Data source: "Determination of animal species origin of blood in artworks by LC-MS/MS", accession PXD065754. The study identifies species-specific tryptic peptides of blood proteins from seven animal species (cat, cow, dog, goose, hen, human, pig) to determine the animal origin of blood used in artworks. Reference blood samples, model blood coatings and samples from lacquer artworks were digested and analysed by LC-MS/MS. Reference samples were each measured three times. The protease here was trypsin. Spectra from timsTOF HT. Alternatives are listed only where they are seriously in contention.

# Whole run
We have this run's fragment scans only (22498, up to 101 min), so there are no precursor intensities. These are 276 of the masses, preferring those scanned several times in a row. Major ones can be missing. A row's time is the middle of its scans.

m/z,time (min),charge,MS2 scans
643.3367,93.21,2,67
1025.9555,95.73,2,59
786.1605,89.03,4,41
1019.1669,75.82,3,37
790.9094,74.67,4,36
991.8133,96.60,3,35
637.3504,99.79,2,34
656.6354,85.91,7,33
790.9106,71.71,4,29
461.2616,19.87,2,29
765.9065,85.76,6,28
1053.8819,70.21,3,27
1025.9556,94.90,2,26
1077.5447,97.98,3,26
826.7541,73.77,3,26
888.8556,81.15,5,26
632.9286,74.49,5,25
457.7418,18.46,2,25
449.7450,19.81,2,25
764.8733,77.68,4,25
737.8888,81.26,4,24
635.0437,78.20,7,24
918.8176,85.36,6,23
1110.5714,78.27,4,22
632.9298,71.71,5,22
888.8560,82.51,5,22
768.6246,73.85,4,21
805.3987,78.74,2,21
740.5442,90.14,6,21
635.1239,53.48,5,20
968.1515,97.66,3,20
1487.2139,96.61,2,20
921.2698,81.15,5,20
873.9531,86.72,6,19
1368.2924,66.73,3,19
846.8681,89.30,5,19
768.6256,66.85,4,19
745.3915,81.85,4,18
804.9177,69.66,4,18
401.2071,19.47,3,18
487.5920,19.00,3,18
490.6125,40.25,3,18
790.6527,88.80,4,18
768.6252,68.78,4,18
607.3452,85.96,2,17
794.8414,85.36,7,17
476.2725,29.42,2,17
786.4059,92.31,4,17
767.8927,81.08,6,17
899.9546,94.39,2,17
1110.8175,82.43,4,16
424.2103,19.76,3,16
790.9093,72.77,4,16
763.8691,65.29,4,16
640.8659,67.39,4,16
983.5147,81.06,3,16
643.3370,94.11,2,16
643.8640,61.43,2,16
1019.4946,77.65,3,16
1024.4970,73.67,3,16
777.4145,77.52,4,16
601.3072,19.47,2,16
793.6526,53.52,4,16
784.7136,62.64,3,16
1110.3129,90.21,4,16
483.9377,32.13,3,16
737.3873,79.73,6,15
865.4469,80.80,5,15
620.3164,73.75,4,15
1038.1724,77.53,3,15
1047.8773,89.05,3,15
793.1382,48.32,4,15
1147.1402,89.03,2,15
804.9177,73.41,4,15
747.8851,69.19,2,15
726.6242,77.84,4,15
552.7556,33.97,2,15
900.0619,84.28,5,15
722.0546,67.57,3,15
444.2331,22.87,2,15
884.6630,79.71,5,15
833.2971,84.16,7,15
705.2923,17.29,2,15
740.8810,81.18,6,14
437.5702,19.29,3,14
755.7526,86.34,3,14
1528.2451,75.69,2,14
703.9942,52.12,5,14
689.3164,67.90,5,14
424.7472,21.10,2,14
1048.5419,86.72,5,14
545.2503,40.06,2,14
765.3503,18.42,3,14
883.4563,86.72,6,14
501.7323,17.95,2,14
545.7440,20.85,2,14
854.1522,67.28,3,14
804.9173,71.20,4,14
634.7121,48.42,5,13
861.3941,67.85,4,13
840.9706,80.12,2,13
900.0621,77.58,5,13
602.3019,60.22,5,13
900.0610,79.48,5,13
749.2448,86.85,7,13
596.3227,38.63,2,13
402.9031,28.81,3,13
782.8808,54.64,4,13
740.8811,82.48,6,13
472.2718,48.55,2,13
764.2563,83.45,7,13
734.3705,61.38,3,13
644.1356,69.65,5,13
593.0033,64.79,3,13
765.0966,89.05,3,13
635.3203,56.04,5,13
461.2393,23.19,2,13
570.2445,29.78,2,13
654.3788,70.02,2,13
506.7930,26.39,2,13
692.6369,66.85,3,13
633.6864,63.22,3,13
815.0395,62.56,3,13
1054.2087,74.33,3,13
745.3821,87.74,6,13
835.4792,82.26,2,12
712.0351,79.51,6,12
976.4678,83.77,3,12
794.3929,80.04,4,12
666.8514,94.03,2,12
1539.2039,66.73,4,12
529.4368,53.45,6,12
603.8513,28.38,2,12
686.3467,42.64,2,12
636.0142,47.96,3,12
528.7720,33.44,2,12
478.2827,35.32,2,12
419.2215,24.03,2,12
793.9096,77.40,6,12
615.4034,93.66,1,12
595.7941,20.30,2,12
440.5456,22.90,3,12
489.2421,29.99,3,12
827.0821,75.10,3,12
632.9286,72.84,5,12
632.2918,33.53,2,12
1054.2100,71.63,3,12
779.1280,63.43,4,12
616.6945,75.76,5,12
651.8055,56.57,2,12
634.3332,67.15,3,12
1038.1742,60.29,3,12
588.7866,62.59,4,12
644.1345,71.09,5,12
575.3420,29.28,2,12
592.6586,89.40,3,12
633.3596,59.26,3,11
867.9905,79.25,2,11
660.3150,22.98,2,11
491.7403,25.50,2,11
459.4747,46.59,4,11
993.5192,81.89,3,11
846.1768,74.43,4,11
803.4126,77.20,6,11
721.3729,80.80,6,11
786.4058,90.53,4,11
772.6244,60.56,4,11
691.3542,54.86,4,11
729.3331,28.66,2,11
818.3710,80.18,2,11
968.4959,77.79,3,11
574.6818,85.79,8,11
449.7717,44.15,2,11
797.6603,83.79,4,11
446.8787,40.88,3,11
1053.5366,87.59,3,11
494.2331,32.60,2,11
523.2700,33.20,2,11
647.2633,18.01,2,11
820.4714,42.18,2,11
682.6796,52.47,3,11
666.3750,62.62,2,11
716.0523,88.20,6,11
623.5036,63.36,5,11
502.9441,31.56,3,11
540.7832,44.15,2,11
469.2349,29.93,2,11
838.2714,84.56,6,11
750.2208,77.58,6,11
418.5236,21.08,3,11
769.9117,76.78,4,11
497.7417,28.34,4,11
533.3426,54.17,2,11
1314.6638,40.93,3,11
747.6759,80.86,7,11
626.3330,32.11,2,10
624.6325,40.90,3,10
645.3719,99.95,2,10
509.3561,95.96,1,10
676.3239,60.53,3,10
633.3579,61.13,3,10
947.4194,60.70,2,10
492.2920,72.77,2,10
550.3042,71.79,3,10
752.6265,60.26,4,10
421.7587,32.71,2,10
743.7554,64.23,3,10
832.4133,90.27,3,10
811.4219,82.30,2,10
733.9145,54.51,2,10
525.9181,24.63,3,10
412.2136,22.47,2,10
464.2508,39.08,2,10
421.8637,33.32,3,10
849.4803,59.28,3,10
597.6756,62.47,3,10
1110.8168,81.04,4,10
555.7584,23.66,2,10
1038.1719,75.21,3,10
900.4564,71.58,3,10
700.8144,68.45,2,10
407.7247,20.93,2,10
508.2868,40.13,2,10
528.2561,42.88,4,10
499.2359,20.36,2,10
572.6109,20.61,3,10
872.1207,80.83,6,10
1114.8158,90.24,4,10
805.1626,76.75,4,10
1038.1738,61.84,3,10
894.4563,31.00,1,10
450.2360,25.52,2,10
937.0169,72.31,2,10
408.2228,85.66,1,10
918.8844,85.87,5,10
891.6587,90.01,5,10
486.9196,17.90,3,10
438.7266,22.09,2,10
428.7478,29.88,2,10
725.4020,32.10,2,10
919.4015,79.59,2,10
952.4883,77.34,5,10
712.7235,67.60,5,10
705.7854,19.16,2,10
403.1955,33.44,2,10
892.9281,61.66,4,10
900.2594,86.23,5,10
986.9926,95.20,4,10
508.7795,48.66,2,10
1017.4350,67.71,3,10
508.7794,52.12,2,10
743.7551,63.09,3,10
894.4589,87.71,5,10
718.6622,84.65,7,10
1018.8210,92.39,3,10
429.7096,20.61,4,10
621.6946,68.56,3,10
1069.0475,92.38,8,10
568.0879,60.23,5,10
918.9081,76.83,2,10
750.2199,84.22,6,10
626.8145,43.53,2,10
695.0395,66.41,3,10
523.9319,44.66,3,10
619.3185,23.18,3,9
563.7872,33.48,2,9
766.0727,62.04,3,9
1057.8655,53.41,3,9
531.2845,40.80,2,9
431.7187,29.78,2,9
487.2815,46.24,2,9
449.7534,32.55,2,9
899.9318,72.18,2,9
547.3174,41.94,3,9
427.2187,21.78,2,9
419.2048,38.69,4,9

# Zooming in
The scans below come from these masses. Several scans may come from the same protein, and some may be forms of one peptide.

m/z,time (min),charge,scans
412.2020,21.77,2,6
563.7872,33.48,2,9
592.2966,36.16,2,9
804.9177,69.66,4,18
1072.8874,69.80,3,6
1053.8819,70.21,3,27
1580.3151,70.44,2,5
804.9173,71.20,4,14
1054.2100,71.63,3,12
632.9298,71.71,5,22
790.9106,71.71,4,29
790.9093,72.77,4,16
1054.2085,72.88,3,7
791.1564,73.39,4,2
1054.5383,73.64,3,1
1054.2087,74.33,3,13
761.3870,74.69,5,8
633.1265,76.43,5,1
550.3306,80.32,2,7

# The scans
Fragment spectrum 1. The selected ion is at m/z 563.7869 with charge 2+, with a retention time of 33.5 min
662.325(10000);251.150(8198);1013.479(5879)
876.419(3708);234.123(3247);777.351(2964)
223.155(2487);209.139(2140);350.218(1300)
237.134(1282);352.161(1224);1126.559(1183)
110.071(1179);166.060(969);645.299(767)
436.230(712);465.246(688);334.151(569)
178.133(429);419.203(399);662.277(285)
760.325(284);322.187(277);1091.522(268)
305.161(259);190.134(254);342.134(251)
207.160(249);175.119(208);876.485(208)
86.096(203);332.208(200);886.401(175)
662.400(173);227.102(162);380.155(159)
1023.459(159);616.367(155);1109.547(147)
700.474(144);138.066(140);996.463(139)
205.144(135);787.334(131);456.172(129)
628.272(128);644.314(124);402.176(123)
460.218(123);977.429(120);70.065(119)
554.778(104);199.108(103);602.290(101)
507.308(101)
Ions assigned: [(70.07, "imm. P"), (86.10, "imm. L/I"), (110.07, "imm. H"), (175.12, "y1"), (199.11, "int(PE-CO)"), (209.14, "int(HV-CO)"), (223.16, "a2"), (227.10, "int(PE)"), (237.13, "int(HV)"), (251.15, "b2"), (305.16, "y2-NH3"), (322.19, "y2"), (332.21, "b3-H2O"), (350.22, "b3"), (352.16, "int(HVD)"), (419.20, "y3-NH3"), (436.23, "y3"), (456.17, "int(DPEN)"), (465.25, "b4"), (554.78, "prec-H2O++"), (644.31, "y5-H2O"), (645.30, "y5-NH3"), (662.33, "y5"), (760.33, "y6-NH3"), (777.35, "y6"), (876.42, "y7"), (1013.48, "y8"), (1126.56, "prec")]
Best match: LHVDPENFR
Certainty: 0.99
Protein: Hemoglobin subunit beta-A/B (HBB, P07412) (or a close relative)

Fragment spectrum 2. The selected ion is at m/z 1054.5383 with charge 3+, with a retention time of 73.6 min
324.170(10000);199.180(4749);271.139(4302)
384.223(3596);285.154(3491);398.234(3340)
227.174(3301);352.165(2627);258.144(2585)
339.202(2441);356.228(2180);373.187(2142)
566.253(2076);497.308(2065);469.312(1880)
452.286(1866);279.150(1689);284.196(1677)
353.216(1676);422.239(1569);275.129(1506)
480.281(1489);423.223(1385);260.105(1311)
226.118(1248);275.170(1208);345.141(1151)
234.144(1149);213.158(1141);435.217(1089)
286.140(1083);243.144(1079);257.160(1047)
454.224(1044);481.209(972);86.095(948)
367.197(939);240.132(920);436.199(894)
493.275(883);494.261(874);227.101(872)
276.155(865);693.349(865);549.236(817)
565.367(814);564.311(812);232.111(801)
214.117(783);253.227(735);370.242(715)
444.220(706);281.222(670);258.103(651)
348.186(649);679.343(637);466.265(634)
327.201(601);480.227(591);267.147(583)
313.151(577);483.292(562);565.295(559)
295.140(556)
Ions assigned: [(86.10, "imm. L/I"), (199.18, "a2"), (227.17, "b2"), (257.16, "y2-H2O"), (258.14, "y2-NH3"), (271.14, "int(GNV)"), (275.17, "y2"), (284.20, "b3"), (285.15, "int(LGN)"), (327.20, "int(NVL)"), (370.24, "a4"), (373.19, "int(LVC(+57.02))"), (384.22, "int(LGNV)"), (398.23, "b4"), (422.24, "y3"), (469.31, "a5"), (480.28, "b5-NH3"), (493.28, "y4"), (497.31, "b5"), (564.31, "y5"), (693.35, "y6")]
Best match: LLGNVLVC(+57.02)VLAHHFGHDFNPQ(+0.98)VQ(+0.98)AAFQK
Certainty: 0.35
Close rivals: LLGNVLVC(+57.02)VLAHHFGHDFNPQVQ(+0.98)AAFQK picked at isotope +1 (confidence 0.25); LLGNVLVC(+57.02)VLAHHFGHDFN(+0.98)PQVQ(+0.98)AAFQK (confidence 0.15)
Protein: Hemoglobin subunit beta-A/B (HBB, P07412) (or a close relative), if the peptide is right

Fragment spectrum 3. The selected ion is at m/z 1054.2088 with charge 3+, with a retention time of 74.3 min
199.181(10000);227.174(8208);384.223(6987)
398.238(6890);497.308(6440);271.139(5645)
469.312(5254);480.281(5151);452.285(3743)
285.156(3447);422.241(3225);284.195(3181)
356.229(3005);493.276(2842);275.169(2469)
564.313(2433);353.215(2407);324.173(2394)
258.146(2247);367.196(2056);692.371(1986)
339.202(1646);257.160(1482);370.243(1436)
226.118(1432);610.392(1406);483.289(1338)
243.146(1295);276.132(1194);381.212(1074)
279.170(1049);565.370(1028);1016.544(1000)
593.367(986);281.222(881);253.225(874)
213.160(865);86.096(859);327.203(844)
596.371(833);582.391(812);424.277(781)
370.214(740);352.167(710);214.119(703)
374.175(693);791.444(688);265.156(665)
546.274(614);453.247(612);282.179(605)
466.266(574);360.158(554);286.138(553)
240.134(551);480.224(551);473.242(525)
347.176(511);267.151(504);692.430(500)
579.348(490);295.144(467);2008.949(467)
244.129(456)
Ions assigned: [(86.10, "imm. L/I"), (199.18, "a2"), (213.16, "int(VL)"), (214.12, "int(NV)"), (226.12, "int(PQ)"), (227.17, "b2"), (257.16, "y2-H2O"), (258.15, "y2-NH3"), (271.14, "int(GNV)"), (275.17, "y2"), (276.13, "int(FQ)"), (284.20, "b3"), (285.16, "int(LGN)"), (327.20, "int(NVL)"), (360.16, "int(FN(+0.98)P)"), (370.24, "a4"), (381.21, "b4-NH3"), (384.22, "int(LGNV)"), (398.24, "b4"), (422.24, "y3"), (453.25, "int(PQVQ)"), (469.31, "a5"), (480.28, "b5-NH3"), (493.28, "y4"), (497.31, "b5"), (564.31, "y5"), (593.37, "b6-NH3"), (610.39, "b6"), (692.37, "y6"), (692.43, "b7-NH3"), (791.44, "y7"), (1016.54, "y9"), (2008.95, "y17")]
Best match: LLGNVLVC(+57.02)VLAHHFGHDFN(+0.98)PQVQAAFQK
Certainty: 0.60
Close rivals: LLGNVLVC(+57.02)VLAHHFGHDFNPQ(+0.98)VQAAFQK (confidence 0.10)
Too few site-determining ions to place the modification firmly.
Protein: Hemoglobin subunit beta-A/B (HBB, P07412) (or a close relative), if the peptide is right

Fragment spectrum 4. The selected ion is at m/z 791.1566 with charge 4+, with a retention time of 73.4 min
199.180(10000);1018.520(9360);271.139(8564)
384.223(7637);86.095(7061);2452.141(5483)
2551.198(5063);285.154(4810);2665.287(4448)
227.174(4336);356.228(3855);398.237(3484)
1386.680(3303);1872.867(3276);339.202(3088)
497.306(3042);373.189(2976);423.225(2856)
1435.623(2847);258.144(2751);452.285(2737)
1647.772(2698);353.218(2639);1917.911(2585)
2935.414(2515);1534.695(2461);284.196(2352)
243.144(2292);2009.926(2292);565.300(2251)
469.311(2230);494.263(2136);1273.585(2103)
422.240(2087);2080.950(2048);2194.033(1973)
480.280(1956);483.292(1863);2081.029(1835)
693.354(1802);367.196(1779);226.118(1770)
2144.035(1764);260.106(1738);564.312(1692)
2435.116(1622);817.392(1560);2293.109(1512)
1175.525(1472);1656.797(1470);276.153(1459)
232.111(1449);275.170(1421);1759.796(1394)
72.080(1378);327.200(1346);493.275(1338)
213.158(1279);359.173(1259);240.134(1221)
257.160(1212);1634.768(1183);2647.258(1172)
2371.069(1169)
Ions assigned: [(72.08, "imm. V"), (86.10, "imm. L/I"), (199.18, "a2"), (213.16, "int(VL)"), (227.17, "b2"), (232.11, "int(VC(+57.02)-CO)"), (257.16, "y2-H2O"), (258.14, "y2-NH3"), (260.11, "int(VC(+57.02))"), (271.14, "int(GNV)"), (275.17, "y2"), (284.20, "b3"), (285.15, "int(LGN)"), (327.20, "int(NVL)"), (359.17, "int(VC(+57.02)V)"), (373.19, "int(LVC(+57.02))"), (384.22, "int(LGNV)"), (398.24, "b4"), (422.24, "y3"), (469.31, "a5"), (480.28, "b5-NH3"), (493.28, "y4"), (497.31, "b5"), (564.31, "y5"), (693.35, "y6"), (1018.52, "y9"), (1872.87, "y16"), (2009.93, "y17"), (2080.95, "y18"), (2194.03, "y19"), (2293.11, "y20"), (2435.12, "y21-H2O"), (2647.26, "y23-H2O"), (2665.29, "y23"), (2935.41, "y26")]
Best match: LLGNVLVC(+57.02)VLAHHFGHDFNPQ(+0.98)VQ(+0.98)AAFQK
Certainty: 0.98
Protein: Hemoglobin subunit beta-A/B (HBB, P07412) (or a close relative)

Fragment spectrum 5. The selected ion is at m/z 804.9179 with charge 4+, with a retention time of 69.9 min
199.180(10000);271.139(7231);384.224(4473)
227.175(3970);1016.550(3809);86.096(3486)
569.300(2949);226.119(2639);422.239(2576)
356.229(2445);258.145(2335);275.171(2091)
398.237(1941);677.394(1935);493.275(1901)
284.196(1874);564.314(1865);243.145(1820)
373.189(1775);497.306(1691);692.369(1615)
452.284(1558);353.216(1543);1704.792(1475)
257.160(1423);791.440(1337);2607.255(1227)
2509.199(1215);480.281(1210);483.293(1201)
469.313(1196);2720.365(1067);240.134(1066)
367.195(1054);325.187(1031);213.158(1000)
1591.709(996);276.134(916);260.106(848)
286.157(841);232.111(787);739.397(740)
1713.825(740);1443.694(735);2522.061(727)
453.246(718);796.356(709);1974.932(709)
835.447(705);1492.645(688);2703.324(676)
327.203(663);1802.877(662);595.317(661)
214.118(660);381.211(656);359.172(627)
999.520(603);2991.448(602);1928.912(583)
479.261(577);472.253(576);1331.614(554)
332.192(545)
Ions assigned: [(86.10, "imm. L/I"), (199.18, "a2"), (213.16, "int(VL)"), (214.12, "int(NV)"), (226.12, "int(PQ)"), (227.18, "b2"), (232.11, "int(VC(+57.02)-CO)"), (257.16, "y2-H2O"), (258.15, "y2-NH3"), (260.11, "int(VC(+57.02))"), (271.14, "int(GNV)"), (275.17, "y2"), (276.13, "int(FQ)"), (284.20, "b3"), (325.19, "int(PQV)"), (327.20, "int(NVL)"), (359.17, "int(VC(+57.02)V)"), (373.19, "int(LVC(+57.02))"), (381.21, "b4-NH3"), (384.22, "int(LGNV)"), (398.24, "b4"), (422.24, "y3"), (453.25, "int(PQVQ)"), (469.31, "a5"), (480.28, "b5-NH3"), (493.28, "y4"), (497.31, "b5"), (564.31, "y5"), (595.32, "int(PQVQAA)"), (692.37, "y6"), (791.44, "y7"), (835.45, "b15-H2O++"), (999.52, "y9-NH3"), (1016.55, "y9"), (2607.26, "y22"), (2703.32, "y23-NH3"), (2720.37, "y23")]
Best match: LLGNVLVC(+57.02)VLAHH(+57.02)FGHDFNPQVQAAFQK
Certainty: 0.10
Close rivals: LLGNVLVC(+57.02)VLAH(+57.02)HFGHDFNPQVQAAFQK (confidence 0.10); LLGNVLVC(+57.02)VLAHHFGH(+57.02)DFNPQVQAAFQK (confidence 0.10); LLGNVLVC(+57.02)VLAHHFGHD(+57.02)FNPQVQAAFQK (confidence 0.10)
Too few site-determining ions to place the modification firmly.
Protein: Hemoglobin subunit beta-A/B (HBB, P07412) (or a close relative), if the peptide is right

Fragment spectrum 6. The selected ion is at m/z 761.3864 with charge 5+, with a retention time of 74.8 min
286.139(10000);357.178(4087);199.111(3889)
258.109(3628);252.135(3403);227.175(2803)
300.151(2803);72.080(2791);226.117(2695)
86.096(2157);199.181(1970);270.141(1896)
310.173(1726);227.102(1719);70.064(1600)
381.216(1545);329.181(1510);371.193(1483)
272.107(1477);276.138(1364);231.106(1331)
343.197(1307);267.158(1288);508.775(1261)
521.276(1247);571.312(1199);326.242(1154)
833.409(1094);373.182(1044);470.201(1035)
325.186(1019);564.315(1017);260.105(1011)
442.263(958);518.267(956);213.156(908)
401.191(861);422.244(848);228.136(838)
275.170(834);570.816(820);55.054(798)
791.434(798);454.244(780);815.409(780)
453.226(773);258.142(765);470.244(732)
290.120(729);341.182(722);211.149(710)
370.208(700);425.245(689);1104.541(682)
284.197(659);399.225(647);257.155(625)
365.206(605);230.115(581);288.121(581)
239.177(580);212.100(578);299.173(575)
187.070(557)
Compared with scan 4, the neutral mass is about 641.30 Da heavier. The peaks in common include that scan's y2, y3 and y5.
Ions assigned: [(70.06, "imm. P"), (72.08, "imm. V"), (86.10, "imm. L/I"), (199.11, "a2"), (227.10, "b2"), (258.14, "y2-NH3"), (275.17, "y2"), (284.20, "int(LLG)"), (299.17, "int(VQA)"), (325.19, "int(PQV)"), (370.21, "int(VQAA)"), (422.24, "y3"), (470.20, "b4-H2O"), (508.78, "y9++"), (521.28, "b9++"), (564.32, "y5"), (570.82, "b10++"), (791.43, "y7")]
Best match: PENFRLLGNVLVC(+57.02)VLAHHFGHDFNPQVQAAFQK
Certainty: 0.75
Protein: Hemoglobin subunit beta-A/B (HBB, P07412) (or a close relative), if the peptide is right

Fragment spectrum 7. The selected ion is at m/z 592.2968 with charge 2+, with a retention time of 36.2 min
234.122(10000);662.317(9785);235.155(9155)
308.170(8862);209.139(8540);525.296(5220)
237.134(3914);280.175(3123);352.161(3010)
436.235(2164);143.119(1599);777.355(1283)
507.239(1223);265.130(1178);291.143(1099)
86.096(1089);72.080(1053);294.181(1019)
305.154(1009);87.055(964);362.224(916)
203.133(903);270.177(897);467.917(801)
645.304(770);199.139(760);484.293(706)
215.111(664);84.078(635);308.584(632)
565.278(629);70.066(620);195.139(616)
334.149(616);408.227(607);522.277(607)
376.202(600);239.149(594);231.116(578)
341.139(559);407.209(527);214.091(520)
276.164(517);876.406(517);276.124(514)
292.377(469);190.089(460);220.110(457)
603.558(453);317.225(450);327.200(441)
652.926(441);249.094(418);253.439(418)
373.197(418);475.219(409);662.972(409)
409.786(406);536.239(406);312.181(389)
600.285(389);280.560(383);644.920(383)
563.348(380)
Compared with scan 1, this peptide measures about 57.02 Da heavier. Recurring here: scan 1's y3, y5, y6 and y7. Shifted by that mass: scan 1's b2 to 308.17, b4 to 522.28.
Ions assigned: [(70.07, "imm. P"), (72.08, "imm. V"), (86.10, "imm. L/I"), (87.06, "imm. N"), (143.12, "a1"), (280.18, "a2"), (308.17, "b2"), (352.16, "int(HVD)"), (436.24, "y3"), (507.24, "y8++"), (522.28, "b4"), (565.28, "y4"), (645.30, "y5-NH3"), (662.32, "y5"), (777.36, "y6"), (876.41, "y7")]
Best match: (+57.02)-LHVDPENFR
Certainty: 0.85
Protein: Hemoglobin subunit beta-A/B (HBB, P07412) (or a close relative)

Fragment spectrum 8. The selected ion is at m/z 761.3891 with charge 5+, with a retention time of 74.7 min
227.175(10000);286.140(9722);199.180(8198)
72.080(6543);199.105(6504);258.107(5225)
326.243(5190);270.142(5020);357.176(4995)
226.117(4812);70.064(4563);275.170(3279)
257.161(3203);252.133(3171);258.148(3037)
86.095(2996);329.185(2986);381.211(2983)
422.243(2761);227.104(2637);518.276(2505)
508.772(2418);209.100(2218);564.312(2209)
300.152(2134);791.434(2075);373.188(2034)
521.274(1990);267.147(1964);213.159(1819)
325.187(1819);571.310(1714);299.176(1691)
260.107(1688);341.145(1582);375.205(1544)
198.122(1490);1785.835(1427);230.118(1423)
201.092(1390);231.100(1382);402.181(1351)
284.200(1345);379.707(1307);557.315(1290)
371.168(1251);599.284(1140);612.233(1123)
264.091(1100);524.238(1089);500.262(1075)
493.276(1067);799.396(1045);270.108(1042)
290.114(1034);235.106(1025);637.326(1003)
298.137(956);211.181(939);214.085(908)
Against scan 4, the neutral mass is about 641.31 Da heavier. The peaks in common include scan 4's y2, y3, y4 and y5.
Ions assigned: [(70.06, "imm. P"), (72.08, "imm. V"), (86.10, "imm. L/I"), (199.11, "a2"), (227.10, "b2"), (257.16, "y2-H2O"), (258.15, "y2-NH3"), (275.17, "y2"), (325.19, "int(PQV)"), (341.15, "b3"), (373.19, "int(LVC(+57.02))"), (422.24, "y3"), (493.28, "y4"), (500.26, "y9-NH3++"), (508.77, "y9++"), (521.27, "b9++"), (564.31, "y5"), (791.43, "y7")]
Best match: PENFRLLGNVLVC(+57.02)VLAHHFGHDFNPQVQAAFQK
Certainty: 0.90
Protein: Hemoglobin subunit beta-A/B (HBB, P07412) (or a close relative)

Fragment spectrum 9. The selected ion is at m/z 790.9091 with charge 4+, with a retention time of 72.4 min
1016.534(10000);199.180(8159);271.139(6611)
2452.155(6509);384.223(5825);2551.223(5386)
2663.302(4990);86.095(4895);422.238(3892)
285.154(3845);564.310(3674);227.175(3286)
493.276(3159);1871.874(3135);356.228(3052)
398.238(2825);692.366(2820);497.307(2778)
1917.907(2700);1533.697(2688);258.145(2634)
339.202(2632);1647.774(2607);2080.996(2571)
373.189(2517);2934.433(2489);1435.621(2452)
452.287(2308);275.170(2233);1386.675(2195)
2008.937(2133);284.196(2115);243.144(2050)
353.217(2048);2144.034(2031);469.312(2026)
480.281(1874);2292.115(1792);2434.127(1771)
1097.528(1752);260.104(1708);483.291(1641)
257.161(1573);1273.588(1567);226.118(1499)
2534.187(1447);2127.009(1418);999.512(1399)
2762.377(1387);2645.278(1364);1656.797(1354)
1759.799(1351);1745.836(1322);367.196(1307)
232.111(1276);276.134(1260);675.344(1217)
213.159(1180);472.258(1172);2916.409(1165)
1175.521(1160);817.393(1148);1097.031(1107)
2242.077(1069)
Relative to scan 4, the neutral mass is about 0.99 Da lighter. Shared peaks include scan 4's b2, b3, b4, b5, y2, y3, y4 and y5. Shifted by that mass: scan 4's y6 to 692.37, y16 to 1871.87, y17 to 2008.94, y20 to 2292.12, y26 to 2934.43.
Ions assigned: [(86.10, "imm. L/I"), (199.18, "a2"), (213.16, "int(VL)"), (226.12, "int(PQ)"), (227.18, "b2"), (232.11, "int(VC(+57.02)-CO)"), (257.16, "y2-H2O"), (258.15, "y2-NH3"), (260.10, "int(VC(+57.02))"), (271.14, "int(GNV)"), (275.17, "y2"), (276.13, "int(FQ)"), (284.20, "b3"), (285.15, "int(LGN)"), (373.19, "int(LVC(+57.02))"), (384.22, "int(LGNV)"), (398.24, "b4"), (422.24, "y3"), (469.31, "a5"), (472.26, "int(VLVC(+57.02))"), (480.28, "b5-NH3"), (493.28, "y4"), (497.31, "b5"), (564.31, "y5"), (675.34, "y6-NH3"), (692.37, "y6"), (1097.03, "y19++"), (1097.53, "y19++ isotope"), (1871.87, "y16"), (2008.94, "y17"), (2292.12, "y20"), (2434.13, "y21-H2O"), (2452.16, "y21"), (2534.19, "y22-NH3"), (2551.22, "y22"), (2916.41, "y26-H2O"), (2934.43, "y26")]
Best match: LLGNVLVC(+57.02)VLAHHFGHDFN(+0.98)PQVQAAFQK
Certainty: 0.80
Protein: Hemoglobin subunit beta-A/B (HBB, P07412) (or a close relative), if the peptide is right

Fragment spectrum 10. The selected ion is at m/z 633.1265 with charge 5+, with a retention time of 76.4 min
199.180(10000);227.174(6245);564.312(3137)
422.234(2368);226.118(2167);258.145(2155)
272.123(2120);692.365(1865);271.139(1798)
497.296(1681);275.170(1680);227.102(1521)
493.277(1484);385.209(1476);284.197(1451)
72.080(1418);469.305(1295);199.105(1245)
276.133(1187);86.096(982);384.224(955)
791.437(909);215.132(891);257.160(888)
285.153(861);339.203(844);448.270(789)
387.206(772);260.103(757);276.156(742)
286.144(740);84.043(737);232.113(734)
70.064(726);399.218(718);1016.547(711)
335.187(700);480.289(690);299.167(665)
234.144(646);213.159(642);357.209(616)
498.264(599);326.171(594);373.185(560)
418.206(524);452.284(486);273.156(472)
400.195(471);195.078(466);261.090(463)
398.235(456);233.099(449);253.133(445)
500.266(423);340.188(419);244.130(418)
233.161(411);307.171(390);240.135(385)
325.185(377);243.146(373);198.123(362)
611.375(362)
Ions assigned: [(70.06, "imm. P"), (72.08, "imm. V"), (84.04, "imm. Q-NH3"), (86.10, "imm. L/I"), (198.12, "int(PQ-CO)"), (199.18, "a2"), (213.16, "int(VL)"), (226.12, "int(PQ)"), (227.17, "b2"), (257.16, "y2-H2O"), (258.15, "y2-NH3"), (260.10, "int(VC(+57.02))"), (271.14, "int(QAA)"), (272.12, "int(GN(+0.98)V)"), (275.17, "y2"), (276.13, "int(FQ)"), (284.20, "b3"), (299.17, "int(VQA)"), (325.19, "int(PQV)"), (385.21, "int(LGN(+0.98)V)"), (399.22, "b4"), (418.21, "int(QAAF)"), (422.23, "y3"), (493.28, "y4"), (500.27, "y9-NH3++"), (564.31, "y5"), (611.38, "b6"), (692.37, "y6"), (791.44, "y7"), (1016.55, "y9")]
Best match: LLGN(+0.98)VLVC(+57.02)VLAHHFGHDFNPQVQAAFQK picked at isotope +1
Certainty: 0.45
Close rivals: LLGN(+0.98)VLVC(+57.02)VLAHHFGHDFN(+0.98)PQVQAAFQK (confidence 0.35)
Either deamidation, or the instrument picked a heavier isotope.
Protein: Hemoglobin subunit beta-A/B (HBB, P07412) (or a close relative), if the peptide is right

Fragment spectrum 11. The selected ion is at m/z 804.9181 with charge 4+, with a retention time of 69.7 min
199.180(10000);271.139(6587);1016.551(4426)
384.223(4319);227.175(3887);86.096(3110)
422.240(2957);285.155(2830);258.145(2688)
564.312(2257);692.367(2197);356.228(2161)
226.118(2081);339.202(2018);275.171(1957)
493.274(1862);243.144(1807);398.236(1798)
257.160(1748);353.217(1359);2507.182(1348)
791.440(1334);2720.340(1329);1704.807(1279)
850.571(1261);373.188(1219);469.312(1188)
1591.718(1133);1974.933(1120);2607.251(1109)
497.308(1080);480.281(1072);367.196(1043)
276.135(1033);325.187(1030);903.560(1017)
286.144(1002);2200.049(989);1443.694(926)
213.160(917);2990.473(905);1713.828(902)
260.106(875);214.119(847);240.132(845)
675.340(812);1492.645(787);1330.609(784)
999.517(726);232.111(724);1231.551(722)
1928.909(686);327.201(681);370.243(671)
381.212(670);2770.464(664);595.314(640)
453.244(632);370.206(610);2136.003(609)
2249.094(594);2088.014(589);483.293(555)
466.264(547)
Ions assigned: [(86.10, "imm. L/I"), (199.18, "a2"), (213.16, "int(VL)"), (214.12, "int(NV)"), (226.12, "int(PQ)"), (227.18, "b2"), (232.11, "int(VC(+57.02)-CO)"), (257.16, "y2-H2O"), (258.15, "y2-NH3"), (260.11, "int(VC(+57.02))"), (271.14, "int(GNV)"), (275.17, "y2"), (276.14, "int(FQ)"), (285.16, "int(LGN)"), (325.19, "int(PQV)"), (327.20, "int(NVL)"), (370.21, "int(VQAA)"), (370.24, "a4"), (373.19, "int(LVC(+57.02))"), (381.21, "b4-NH3"), (384.22, "int(LGNV)"), (398.24, "b4"), (422.24, "y3"), (453.24, "int(PQVQ)"), (469.31, "a5"), (480.28, "b5-NH3"), (493.27, "y4"), (497.31, "b5"), (564.31, "y5"), (595.31, "int(PQVQAA)"), (675.34, "y6-NH3"), (692.37, "y6"), (791.44, "y7"), (999.52, "y9-NH3"), (1016.55, "y9"), (2136.00, "y18"), (2249.09, "y19"), (2607.25, "y22"), (2720.34, "y23"), (2990.47, "y26")]
Best match: LLGNVLVC(+57.02)VLAH(+57.02)HFGHDFNPQVQAAFQK
Certainty: 0.10
Close rivals: LLGNVLVC(+57.02)VLAHH(+57.02)FGHDFNPQVQAAFQK (confidence 0.10); LLGNVLVC(+57.02)VLAHHFGH(+57.02)DFNPQVQAAFQK (confidence 0.10); LLGNVLVC(+57.02)VLAHHFGHD(+57.02)FNPQVQAAFQK (confidence 0.10)
Too few site-determining ions to place the modification firmly.
Protein: Hemoglobin subunit beta-A/B (HBB, P07412) (or a close relative), if the peptide is right

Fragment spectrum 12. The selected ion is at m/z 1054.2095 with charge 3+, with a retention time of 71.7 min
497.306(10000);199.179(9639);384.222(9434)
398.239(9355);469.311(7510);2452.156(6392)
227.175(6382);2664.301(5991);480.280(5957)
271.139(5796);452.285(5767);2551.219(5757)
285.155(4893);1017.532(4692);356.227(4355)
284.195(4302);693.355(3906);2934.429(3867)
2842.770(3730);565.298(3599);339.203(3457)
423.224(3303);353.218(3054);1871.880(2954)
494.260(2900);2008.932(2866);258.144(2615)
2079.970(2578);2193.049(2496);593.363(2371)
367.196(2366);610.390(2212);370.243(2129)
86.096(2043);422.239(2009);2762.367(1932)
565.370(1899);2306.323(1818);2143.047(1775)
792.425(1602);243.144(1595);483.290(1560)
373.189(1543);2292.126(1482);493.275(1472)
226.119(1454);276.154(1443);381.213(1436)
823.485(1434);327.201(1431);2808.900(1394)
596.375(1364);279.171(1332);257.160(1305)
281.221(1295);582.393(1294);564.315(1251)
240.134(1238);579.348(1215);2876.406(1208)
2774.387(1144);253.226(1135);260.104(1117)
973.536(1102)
Relative to scan 4, the neutral mass is about 0.99 Da lighter. Recurring here: scan 4's b2, b3, b4, b5 and y6. Shifted by that mass: that scan's y9 to 1017.53, y16 to 1871.88, y17 to 2008.93, y18 to 2079.97, y19 to 2193.05.
Ions assigned: [(86.10, "imm. L/I"), (199.18, "a2"), (226.12, "int(PQ)"), (227.18, "b2"), (258.14, "y2-H2O"), (260.10, "int(VC(+57.02))"), (271.14, "int(GNV)"), (276.15, "y2"), (284.20, "b3"), (285.16, "int(LGN)"), (327.20, "int(NVL)"), (370.24, "a4"), (373.19, "int(LVC(+57.02))"), (381.21, "b4-NH3"), (384.22, "int(LGNV)"), (398.24, "b4"), (423.22, "y3"), (469.31, "a5"), (480.28, "b5-NH3"), (494.26, "y4"), (497.31, "b5"), (565.30, "y5"), (582.39, "a6"), (593.36, "b6-NH3"), (610.39, "b6"), (693.36, "y6"), (792.43, "y7"), (1017.53, "y9"), (1871.88, "y16"), (2008.93, "y17"), (2079.97, "y18"), (2193.05, "y19"), (2292.13, "y20"), (2452.16, "y21"), (2551.22, "y22"), (2664.30, "y23"), (2934.43, "y26")]
Best match: LLGNVLVC(+57.02)VLAHHFGHDFNPQVQAAFQ(+0.98)K
Certainty: 0.70
Close rivals: LLGNVLVC(+57.02)VLAHHFGHDFNPQVQ(+0.98)AAFQK (confidence 0.25)
Too few site-determining ions to place the modification firmly.
Protein: Hemoglobin subunit beta-A/B (HBB, P07412) (or a close relative)

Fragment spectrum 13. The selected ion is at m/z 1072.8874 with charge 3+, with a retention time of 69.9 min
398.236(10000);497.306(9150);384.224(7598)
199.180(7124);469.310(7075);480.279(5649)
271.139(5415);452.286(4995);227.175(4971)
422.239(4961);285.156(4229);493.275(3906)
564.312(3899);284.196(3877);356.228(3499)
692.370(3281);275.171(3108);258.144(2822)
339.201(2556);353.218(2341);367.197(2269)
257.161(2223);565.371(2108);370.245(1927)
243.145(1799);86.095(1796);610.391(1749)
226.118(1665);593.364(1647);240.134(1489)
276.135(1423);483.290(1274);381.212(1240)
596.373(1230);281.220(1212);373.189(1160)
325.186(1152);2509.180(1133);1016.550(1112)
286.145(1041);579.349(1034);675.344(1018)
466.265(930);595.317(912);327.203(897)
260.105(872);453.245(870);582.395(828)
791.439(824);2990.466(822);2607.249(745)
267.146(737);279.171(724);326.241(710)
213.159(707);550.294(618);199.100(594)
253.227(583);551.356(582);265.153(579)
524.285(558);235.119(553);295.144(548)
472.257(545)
Ions assigned: [(86.10, "imm. L/I"), (199.18, "a2"), (213.16, "int(VL)"), (226.12, "int(PQ)"), (227.18, "b2"), (257.16, "y2-H2O"), (258.14, "y2-NH3"), (260.11, "int(VC(+57.02))"), (271.14, "int(GNV)"), (275.17, "y2"), (276.14, "int(FQ)"), (284.20, "b3"), (285.16, "int(LGN)"), (325.19, "int(PQV)"), (327.20, "int(NVL)"), (370.25, "a4"), (373.19, "int(LVC(+57.02))"), (381.21, "b4-NH3"), (384.22, "int(LGNV)"), (398.24, "b4"), (422.24, "y3"), (453.25, "int(PQVQ)"), (469.31, "a5"), (472.26, "int(VLVC(+57.02))"), (480.28, "b5-NH3"), (493.28, "y4"), (497.31, "b5"), (524.29, "int(PQVQA)"), (564.31, "y5"), (582.40, "a6"), (593.36, "b6-NH3"), (595.32, "int(PQVQAA)"), (610.39, "b6"), (675.34, "y6-NH3"), (692.37, "y6"), (791.44, "y7"), (1016.55, "y9"), (2607.25, "y22"), (2990.47, "y26")]
Best match: LLGNVLVC(+57.02)VLAHH(+57.02)FGHDFNPQVQAAFQK
Certainty: 0.10
Close rivals: LLGNVLVC(+57.02)VLAH(+57.02)HFGHDFNPQVQAAFQK (confidence 0.10); LLGNVLVC(+57.02)VLAHHFGH(+57.02)DFNPQVQAAFQK (confidence 0.10); LLGNVLVC(+57.02)VLAHHFGHD(+57.02)FNPQVQAAFQK (confidence 0.10)
Too few site-determining ions to place the modification firmly.
Protein: Hemoglobin subunit beta-A/B (HBB, P07412) (or a close relative), if the peptide is right

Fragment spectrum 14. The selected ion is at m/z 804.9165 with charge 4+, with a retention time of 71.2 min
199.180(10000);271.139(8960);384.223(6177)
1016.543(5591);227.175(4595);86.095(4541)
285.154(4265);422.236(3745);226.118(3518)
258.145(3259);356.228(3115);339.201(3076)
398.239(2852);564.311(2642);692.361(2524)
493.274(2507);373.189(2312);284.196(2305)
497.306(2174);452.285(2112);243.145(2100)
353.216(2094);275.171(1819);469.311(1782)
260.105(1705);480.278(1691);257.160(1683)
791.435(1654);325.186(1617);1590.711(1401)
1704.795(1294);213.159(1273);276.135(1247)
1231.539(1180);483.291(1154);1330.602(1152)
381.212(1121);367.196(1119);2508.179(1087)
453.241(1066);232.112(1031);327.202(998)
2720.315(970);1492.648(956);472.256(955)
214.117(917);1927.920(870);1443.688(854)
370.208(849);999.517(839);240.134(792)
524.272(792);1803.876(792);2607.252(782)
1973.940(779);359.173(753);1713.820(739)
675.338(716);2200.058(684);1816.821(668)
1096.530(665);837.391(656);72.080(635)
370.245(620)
Ions assigned: [(72.08, "imm. V"), (86.10, "imm. L/I"), (199.18, "a2"), (213.16, "int(VL)"), (214.12, "int(NV)"), (226.12, "int(PQ)"), (227.18, "b2"), (232.11, "int(VC(+57.02)-CO)"), (257.16, "y2-H2O"), (258.15, "y2-NH3"), (260.11, "int(VC(+57.02))"), (271.14, "int(GNV)"), (275.17, "y2"), (276.14, "int(FQ)"), (284.20, "b3"), (285.15, "int(LGN)"), (325.19, "int(PQV)"), (327.20, "int(NVL)"), (359.17, "int(VC(+57.02)V)"), (370.21, "int(VQAA)"), (370.25, "a4"), (373.19, "int(LVC(+57.02))"), (381.21, "b4-NH3"), (384.22, "int(LGNV)"), (398.24, "b4"), (422.24, "y3"), (453.24, "int(PQVQ)"), (469.31, "a5"), (472.26, "int(VLVC(+57.02))"), (480.28, "b5-NH3"), (493.27, "y4"), (497.31, "b5"), (564.31, "y5"), (675.34, "y6-NH3"), (692.36, "y6"), (791.44, "y7"), (999.52, "y9-NH3"), (1016.54, "y9"), (1927.92, "y16"), (2508.18, "y21"), (2607.25, "y22"), (2720.32, "y23")]
Best match: LLGNVLVC(+57.02)VLAHH(+57.02)FGHDFNPQVQAAFQK
Certainty: 0.20
Close rivals: LLGNVLVC(+57.02)VLAHHFGH(+57.02)DFNPQVQAAFQK (confidence 0.20); LLGNVLVC(+57.02)VLAHHFGHD(+57.02)FNPQVQAAFQK (confidence 0.15); LLGNVLVC(+57.02)VLAH(+57.02)HFGHDFNPQVQAAFQK (confidence 0.10)
Too few site-determining ions to place the modification firmly.
Protein: Hemoglobin subunit beta-A/B (HBB, P07412) (or a close relative), if the peptide is right

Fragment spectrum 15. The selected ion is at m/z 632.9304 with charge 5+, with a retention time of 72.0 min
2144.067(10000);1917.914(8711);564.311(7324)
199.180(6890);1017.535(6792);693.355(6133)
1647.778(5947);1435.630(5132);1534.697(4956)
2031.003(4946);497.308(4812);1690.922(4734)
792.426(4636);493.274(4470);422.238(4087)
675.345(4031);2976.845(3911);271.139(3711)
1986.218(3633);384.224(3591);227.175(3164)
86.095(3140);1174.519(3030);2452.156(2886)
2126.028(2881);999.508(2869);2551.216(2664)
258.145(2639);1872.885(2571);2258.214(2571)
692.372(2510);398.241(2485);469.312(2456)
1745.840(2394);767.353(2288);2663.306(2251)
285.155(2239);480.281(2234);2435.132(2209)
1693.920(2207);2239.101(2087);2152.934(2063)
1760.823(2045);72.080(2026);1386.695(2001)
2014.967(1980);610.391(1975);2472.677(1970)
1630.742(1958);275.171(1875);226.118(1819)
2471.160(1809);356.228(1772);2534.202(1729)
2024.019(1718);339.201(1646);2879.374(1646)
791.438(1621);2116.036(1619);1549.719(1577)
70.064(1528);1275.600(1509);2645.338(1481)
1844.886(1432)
Ions assigned: [(70.06, "imm. P"), (72.08, "imm. V"), (86.10, "imm. L/I"), (199.18, "a2"), (226.12, "int(PQ)"), (227.18, "b2"), (258.15, "y2-NH3"), (271.14, "int(GNV)"), (275.17, "y2"), (285.16, "int(LGN)"), (384.22, "int(LGNV)"), (398.24, "b4"), (422.24, "y3"), (469.31, "a5"), (480.28, "b5-NH3"), (493.27, "y4"), (497.31, "b5"), (564.31, "y5"), (610.39, "b6"), (693.36, "y6"), (792.43, "y7"), (1017.54, "y9"), (2144.07, "b19"), (2435.13, "y21-NH3"), (2452.16, "y21"), (2534.20, "y22-NH3"), (2551.22, "y22")]
Best match: LLGNVLVC(+57.02)VLAHHFGHDFNPQVQ(+0.98)AAFQK
Certainty: 0.45
Close rivals: LLGNVLVC(+57.02)VLAHHFGHDFNPQ(+0.98)VQAAFQK (confidence 0.40)
Too few site-determining ions to place the modification firmly.
Protein: Hemoglobin subunit beta-A/B (HBB, P07412) (or a close relative)

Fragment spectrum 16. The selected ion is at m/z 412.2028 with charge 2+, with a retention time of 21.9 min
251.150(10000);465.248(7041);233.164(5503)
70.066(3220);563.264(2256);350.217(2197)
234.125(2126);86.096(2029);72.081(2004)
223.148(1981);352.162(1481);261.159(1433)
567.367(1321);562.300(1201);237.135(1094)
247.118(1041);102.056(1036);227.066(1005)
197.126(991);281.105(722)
Relative to scan 1, this peptide measures about 303.17 Da lighter. The peaks in common include that scan's b2, b3 and b4.
Ions assigned: [(70.07, "imm. P"), (72.08, "imm. V"), (86.10, "imm. L/I"), (102.06, "imm. E"), (237.14, "int(HV)"), (251.15, "b2"), (350.22, "b3"), (352.16, "int(HVD)"), (465.25, "b4"), (562.30, "b5")]
Best match: LHVDPEN
Certainty: 0.90
Protein: Hemoglobin subunit beta-A/B (HBB, P07412) (or a close relative)

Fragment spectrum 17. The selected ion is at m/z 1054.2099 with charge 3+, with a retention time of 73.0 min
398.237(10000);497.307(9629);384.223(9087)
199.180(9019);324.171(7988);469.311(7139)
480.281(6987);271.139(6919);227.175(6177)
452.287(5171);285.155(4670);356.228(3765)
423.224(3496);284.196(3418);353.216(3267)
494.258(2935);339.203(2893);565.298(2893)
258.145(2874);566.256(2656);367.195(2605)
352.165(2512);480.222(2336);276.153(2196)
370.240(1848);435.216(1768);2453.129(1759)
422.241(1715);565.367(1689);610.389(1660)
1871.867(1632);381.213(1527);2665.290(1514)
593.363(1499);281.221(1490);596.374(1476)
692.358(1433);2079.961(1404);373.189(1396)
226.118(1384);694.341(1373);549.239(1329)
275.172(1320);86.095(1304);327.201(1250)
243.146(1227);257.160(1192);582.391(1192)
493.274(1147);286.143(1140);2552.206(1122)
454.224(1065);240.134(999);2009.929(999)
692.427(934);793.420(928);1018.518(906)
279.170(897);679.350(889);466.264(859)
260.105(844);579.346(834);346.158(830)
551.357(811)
Ions assigned: [(86.10, "imm. L/I"), (199.18, "a2"), (227.18, "b2"), (257.16, "y2-H2O"), (258.15, "y2-NH3"), (271.14, "int(GNV)"), (275.17, "y2"), (284.20, "b3"), (285.16, "int(LGN)"), (327.20, "int(NVL)"), (346.16, "int(AHH)"), (370.24, "a4"), (373.19, "int(LVC(+57.02))"), (381.21, "b4-NH3"), (384.22, "int(LGNV)"), (398.24, "b4"), (422.24, "y3"), (454.22, "int(PQ(+0.98)VQ)"), (469.31, "a5"), (480.28, "b5-NH3"), (493.27, "y4"), (497.31, "b5"), (582.39, "a6"), (593.36, "b6-NH3"), (610.39, "b6"), (692.43, "b7-NH3"), (1871.87, "y16"), (2079.96, "y18")]
Best match: LLGNVLVC(+57.02)VLAHHFGHDFNPQ(+0.98)VQAAFQK
Certainty: 0.25
Close rivals: LLGNVLVC(+57.02)VLAHHFGHDFN(+0.98)PQVQAAFQK (confidence 0.20); LLGNVLVC(+57.02)VLAHHFGHDFNPQVQAAFQ(+0.98)K (confidence 0.20)
Too few site-determining ions to place the modification firmly.
Protein: Hemoglobin subunit beta-A/B (HBB, P07412) (or a close relative), if the peptide is right

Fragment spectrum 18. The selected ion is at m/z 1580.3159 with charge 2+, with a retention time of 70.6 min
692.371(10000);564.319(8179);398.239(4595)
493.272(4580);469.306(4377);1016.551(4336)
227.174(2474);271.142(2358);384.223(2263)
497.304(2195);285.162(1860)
Relative to scan 4, this peptide measures about 1.98 Da lighter. Shared peaks include that scan's b2, b4, b5, y4 and y5. Shifted by that mass: that scan's y9 to 1016.55.
Ions assigned: [(227.17, "b2"), (271.14, "int(GNV)"), (384.22, "int(LGNV)"), (398.24, "b4"), (493.27, "y4"), (497.30, "b5"), (564.32, "y5"), (692.37, "y6"), (1016.55, "y9")]
Best match: LLGNVLVC(+57.02)VLAHHFGHDFNPQVQAAFQK
Certainty: 0.90
Protein: Hemoglobin subunit beta-A/B (HBB, P07412) (or a close relative)

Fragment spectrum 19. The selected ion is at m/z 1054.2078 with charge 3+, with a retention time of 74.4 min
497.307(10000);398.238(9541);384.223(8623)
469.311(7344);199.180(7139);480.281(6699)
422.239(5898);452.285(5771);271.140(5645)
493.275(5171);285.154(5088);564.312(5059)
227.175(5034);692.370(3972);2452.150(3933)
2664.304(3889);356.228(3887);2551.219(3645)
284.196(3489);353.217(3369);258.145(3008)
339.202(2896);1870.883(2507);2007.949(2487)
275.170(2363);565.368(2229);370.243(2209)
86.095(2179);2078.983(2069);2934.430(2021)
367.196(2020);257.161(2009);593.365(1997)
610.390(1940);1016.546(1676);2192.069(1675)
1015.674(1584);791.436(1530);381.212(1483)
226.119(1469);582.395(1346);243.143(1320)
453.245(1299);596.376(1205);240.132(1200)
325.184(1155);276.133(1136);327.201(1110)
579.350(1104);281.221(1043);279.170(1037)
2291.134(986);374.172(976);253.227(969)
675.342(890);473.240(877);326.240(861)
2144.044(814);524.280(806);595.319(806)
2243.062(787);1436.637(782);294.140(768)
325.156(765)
Ions assigned: no ion series assigned
Best match: no confident match

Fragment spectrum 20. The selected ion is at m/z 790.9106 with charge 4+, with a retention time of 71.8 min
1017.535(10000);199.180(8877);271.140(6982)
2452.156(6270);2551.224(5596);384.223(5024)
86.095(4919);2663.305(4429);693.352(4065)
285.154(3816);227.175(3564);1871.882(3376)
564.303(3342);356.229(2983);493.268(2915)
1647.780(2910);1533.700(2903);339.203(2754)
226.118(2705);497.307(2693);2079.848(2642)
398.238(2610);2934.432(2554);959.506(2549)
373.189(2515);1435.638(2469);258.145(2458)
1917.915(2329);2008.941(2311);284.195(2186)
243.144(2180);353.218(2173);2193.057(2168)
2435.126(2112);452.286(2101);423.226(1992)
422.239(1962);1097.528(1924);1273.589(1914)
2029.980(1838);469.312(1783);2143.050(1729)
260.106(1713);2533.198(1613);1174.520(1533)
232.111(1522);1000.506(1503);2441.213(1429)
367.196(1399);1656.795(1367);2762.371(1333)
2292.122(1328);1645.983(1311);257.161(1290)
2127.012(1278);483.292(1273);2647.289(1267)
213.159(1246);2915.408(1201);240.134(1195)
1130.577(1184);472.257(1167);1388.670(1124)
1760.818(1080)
Against scan 4, the neutral mass is about 0.98 Da lighter. Recurring here: scan 4's b2, b3, b4, b5, y3 and y6. Shifted by that mass: scan 4's y9 to 1017.54, y16 to 1871.88, y17 to 2008.94, y19 to 2193.06, y20 to 2292.12.
Ions assigned: [(86.10, "imm. L/I"), (199.18, "a2"), (213.16, "int(VL)"), (226.12, "int(PQ)"), (227.18, "b2"), (232.11, "int(VC(+57.02)-CO)"), (257.16, "y2-H2O"), (258.15, "y2-NH3"), (260.11, "int(VC(+57.02))"), (271.14, "int(GNV)"), (284.20, "b3"), (285.15, "int(LGN)"), (373.19, "int(LVC(+57.02))"), (384.22, "int(LGNV)"), (398.24, "b4"), (422.24, "y3"), (469.31, "a5"), (472.26, "int(VLVC(+57.02))"), (497.31, "b5"), (693.35, "y6"), (1000.51, "y9-NH3"), (1017.54, "y9"), (1871.88, "y16"), (2008.94, "y17"), (2193.06, "y19"), (2292.12, "y20"), (2435.13, "y21-NH3"), (2452.16, "y21"), (2533.20, "y22-H2O"), (2551.22, "y22"), (2647.29, "y23-NH3"), (2934.43, "y26")]
Best match: LLGNVLVC(+57.02)VLAHHFGHDFNPQVQ(+0.98)AAFQK
Certainty: 0.98
Protein: Hemoglobin subunit beta-A/B (HBB, P07412) (or a close relative)

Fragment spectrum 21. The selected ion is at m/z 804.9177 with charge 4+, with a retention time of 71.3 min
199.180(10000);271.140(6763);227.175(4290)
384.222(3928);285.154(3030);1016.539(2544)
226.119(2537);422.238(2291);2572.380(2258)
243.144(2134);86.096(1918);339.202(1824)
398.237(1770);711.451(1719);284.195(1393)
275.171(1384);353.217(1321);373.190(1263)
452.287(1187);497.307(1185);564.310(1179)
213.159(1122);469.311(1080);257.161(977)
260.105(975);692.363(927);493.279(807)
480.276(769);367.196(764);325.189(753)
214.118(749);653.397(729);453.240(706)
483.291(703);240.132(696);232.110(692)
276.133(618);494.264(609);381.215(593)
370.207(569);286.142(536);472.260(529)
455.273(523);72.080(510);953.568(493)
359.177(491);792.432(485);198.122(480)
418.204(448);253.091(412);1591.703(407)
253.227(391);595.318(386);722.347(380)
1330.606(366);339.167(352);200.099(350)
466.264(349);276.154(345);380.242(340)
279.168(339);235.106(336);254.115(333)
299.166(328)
Ions assigned: [(72.08, "imm. V"), (86.10, "imm. L/I"), (199.18, "a2"), (227.18, "b2"), (257.16, "y2-H2O"), (271.14, "int(GNV)"), (275.17, "y2"), (284.20, "b3"), (285.15, "int(LGN)"), (370.21, "int(VQAA)"), (373.19, "int(LVC(+57.02))"), (381.22, "b4-NH3"), (384.22, "int(LGNV)"), (398.24, "b4"), (418.20, "int(QAAF)"), (422.24, "y3"), (453.24, "int(PQVQ)"), (469.31, "a5"), (472.26, "int(VLVC(+57.02))"), (480.28, "b5-NH3"), (493.28, "y4"), (497.31, "b5"), (564.31, "y5"), (595.32, "int(PQVQAA)"), (692.36, "y6"), (1016.54, "y9")]
Best match: LLGNVLVC(+57.02)VLAH(+57.02)HFGHDFNPQVQAAFQK
Certainty: 0.10
Close rivals: LLGNVLVC(+57.02)VLAHH(+57.02)FGHDFNPQVQAAFQK (confidence 0.10); LLGNVLVC(+57.02)VLAHHFGH(+57.02)DFNPQVQAAFQK (confidence 0.10); LLGNVLVC(+57.02)VLAHHFGHD(+57.02)FNPQVQAAFQK (confidence 0.10)
Too few site-determining ions to place the modification firmly.
Protein: Hemoglobin subunit beta-A/B (HBB, P07412) (or a close relative), if the peptide is right

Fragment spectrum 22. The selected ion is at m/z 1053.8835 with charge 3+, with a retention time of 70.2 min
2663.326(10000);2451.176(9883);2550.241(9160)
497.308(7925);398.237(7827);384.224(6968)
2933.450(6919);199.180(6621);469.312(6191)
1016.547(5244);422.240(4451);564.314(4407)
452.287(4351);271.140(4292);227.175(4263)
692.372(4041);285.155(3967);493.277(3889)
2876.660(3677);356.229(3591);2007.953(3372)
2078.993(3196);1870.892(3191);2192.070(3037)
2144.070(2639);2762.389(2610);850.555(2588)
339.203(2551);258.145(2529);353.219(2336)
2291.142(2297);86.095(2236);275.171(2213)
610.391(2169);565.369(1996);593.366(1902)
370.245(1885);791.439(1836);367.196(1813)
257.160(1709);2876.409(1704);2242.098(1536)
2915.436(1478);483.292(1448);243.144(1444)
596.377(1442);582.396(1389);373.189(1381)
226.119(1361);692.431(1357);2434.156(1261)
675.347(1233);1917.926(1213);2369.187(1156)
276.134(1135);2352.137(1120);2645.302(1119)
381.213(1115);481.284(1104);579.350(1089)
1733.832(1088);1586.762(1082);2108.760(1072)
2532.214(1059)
The same neutral mass as scan 18, at another charge and at about the same time. Recurring here: scan 18's b2, b4, b5, y4, y5, y6 and y9.
Ions assigned: [(86.10, "imm. L/I"), (199.18, "a2"), (226.12, "int(PQ)"), (227.18, "b2"), (257.16, "y2-H2O"), (258.15, "y2-NH3"), (271.14, "int(GNV)"), (275.17, "y2"), (276.13, "int(FQ)"), (285.16, "int(LGN)"), (370.25, "a4"), (373.19, "int(LVC(+57.02))"), (381.21, "b4-NH3"), (384.22, "int(LGNV)"), (398.24, "b4"), (422.24, "y3"), (469.31, "a5"), (493.28, "y4"), (497.31, "b5"), (564.31, "y5"), (582.40, "a6"), (593.37, "b6-NH3"), (610.39, "b6"), (675.35, "y6-NH3"), (692.37, "y6"), (692.43, "b7-NH3"), (791.44, "y7"), (1016.55, "y9"), (1586.76, "y14"), (1733.83, "y15"), (1870.89, "y16"), (2007.95, "y17"), (2078.99, "y18"), (2144.07, "b19"), (2192.07, "y19"), (2291.14, "y20"), (2369.19, "b21"), (2434.16, "y21-NH3"), (2451.18, "y21"), (2532.21, "y22-H2O"), (2550.24, "y22"), (2645.30, "y23-H2O"), (2663.33, "y23"), (2762.39, "y24"), (2876.41, "y25"), (2915.44, "y26-H2O"), (2933.45, "y26")]
Best match: LLGNVLVC(+57.02)VLAHHFGHDFNPQVQAAFQK
Certainty: 0.99
Protein: Hemoglobin subunit beta-A/B (HBB, P07412) (or a close relative)

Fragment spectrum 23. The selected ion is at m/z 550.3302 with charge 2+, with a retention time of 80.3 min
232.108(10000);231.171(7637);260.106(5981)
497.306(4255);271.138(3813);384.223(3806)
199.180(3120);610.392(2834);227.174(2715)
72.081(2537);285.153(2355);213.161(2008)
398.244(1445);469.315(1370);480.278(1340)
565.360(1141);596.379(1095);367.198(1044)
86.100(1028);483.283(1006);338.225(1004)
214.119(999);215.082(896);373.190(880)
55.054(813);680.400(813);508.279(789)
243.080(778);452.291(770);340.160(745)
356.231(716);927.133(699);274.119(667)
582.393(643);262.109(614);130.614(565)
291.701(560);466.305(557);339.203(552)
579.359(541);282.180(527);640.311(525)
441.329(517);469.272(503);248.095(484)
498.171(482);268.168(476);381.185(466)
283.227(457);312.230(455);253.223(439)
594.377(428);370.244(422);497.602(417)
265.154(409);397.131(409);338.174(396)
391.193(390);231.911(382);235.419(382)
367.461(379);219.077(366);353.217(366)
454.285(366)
Against scan 18, this peptide measures about 2059.97 Da lighter. Shared peaks include that scan's b2, b4 and b5.
Ions assigned: [(72.08, "imm. V"), (199.18, "a2"), (213.16, "y2-H2O"), (227.17, "b2"), (231.17, "y2"), (271.14, "int(GNV)"), (285.15, "int(LGN)"), (312.23, "int(VLV)"), (370.24, "a4"), (373.19, "y3-H2O"), (384.22, "int(LGNV)"), (398.24, "b4"), (469.32, "a5"), (480.28, "b5-NH3"), (497.31, "b5"), (582.39, "a6"), (610.39, "b6")]
Best match: LLGNVLVC(+57.02)VL
Certainty: 0.99
Protein: Hemoglobin subunit beta-A/B (HBB, P07412) (or a close relative)

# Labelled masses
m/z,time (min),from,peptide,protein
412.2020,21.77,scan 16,LHVDPEN,HBB (or a close relative)
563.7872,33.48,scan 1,LHVDPENFR,HBB (or a close relative)
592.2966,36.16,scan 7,(+57.02)-LHVDPENFR,HBB (or a close relative)
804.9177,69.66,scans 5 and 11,LLGNVLVC(+57.02)VLAH(+57.02)HFGHDFNPQVQAAFQK (only a guess),"HBB (or a close relative), if the peptide is right"
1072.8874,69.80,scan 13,LLGNVLVC(+57.02)VLAHH(+57.02)FGHDFNPQVQAAFQK (only a guess),"HBB (or a close relative), if the peptide is right"
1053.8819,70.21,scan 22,LLGNVLVC(+57.02)VLAHHFGHDFNPQVQAAFQK,HBB (or a close relative)
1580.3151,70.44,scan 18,LLGNVLVC(+57.02)VLAHHFGHDFNPQVQAAFQK,HBB (or a close relative)
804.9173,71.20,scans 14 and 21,LLGNVLVC(+57.02)VLAHH(+57.02)FGHDFNPQVQAAFQK (only a guess),"HBB (or a close relative), if the peptide is right"
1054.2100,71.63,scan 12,LLGNVLVC(+57.02)VLAHHFGHDFNPQVQAAFQ(+0.98)K (site uncertain),HBB (or a close relative)
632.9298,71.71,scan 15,LLGNVLVC(+57.02)VLAHHFGHDFNPQVQ(+0.98)AAFQK (site uncertain),HBB (or a close relative)
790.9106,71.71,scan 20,LLGNVLVC(+57.02)VLAHHFGHDFNPQVQ(+0.98)AAFQK,HBB (or a close relative)
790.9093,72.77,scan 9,LLGNVLVC(+57.02)VLAHHFGHDFN(+0.98)PQVQAAFQK (uncertain),"HBB (or a close relative), if the peptide is right"
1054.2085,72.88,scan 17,LLGNVLVC(+57.02)VLAHHFGHDFNPQ(+0.98)VQAAFQK (only a guess),"HBB (or a close relative), if the peptide is right"
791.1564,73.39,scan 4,LLGNVLVC(+57.02)VLAHHFGHDFNPQ(+0.98)VQ(+0.98)AAFQK,HBB (or a close relative)
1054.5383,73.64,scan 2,LLGNVLVC(+57.02)VLAHHFGHDFNPQ(+0.98)VQ(+0.98)AAFQK (only a guess),"HBB (or a close relative), if the peptide is right"
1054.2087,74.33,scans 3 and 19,LLGNVLVC(+57.02)VLAHHFGHDFN(+0.98)PQVQAAFQK (uncertain),"HBB (or a close relative), if the peptide is right"
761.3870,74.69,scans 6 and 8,PENFRLLGNVLVC(+57.02)VLAHHFGHDFNPQVQAAFQK,HBB (or a close relative)
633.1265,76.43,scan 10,LLGN(+0.98)VLVC(+57.02)VLAHHFGHDFNPQVQAAFQK picked at isotope +1 (only a guess),"HBB (or a close relative), if the peptide is right"
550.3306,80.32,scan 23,LLGNVLVC(+57.02)VL,HBB (or a close relative)

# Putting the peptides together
- Scans 1, 4, 7, 8, 12, 15, 16, 18, 20, 22 and 23: 5 peptides of Hemoglobin subunit beta-A/B (HBB, P07412). These scans cover residues 96-132 of its 146 residues. 3 of the peptides could also come from a close relative. Scans 2, 3, 5, 6, 9, 10, 11, 13, 14, 17 and 21 may belong here too.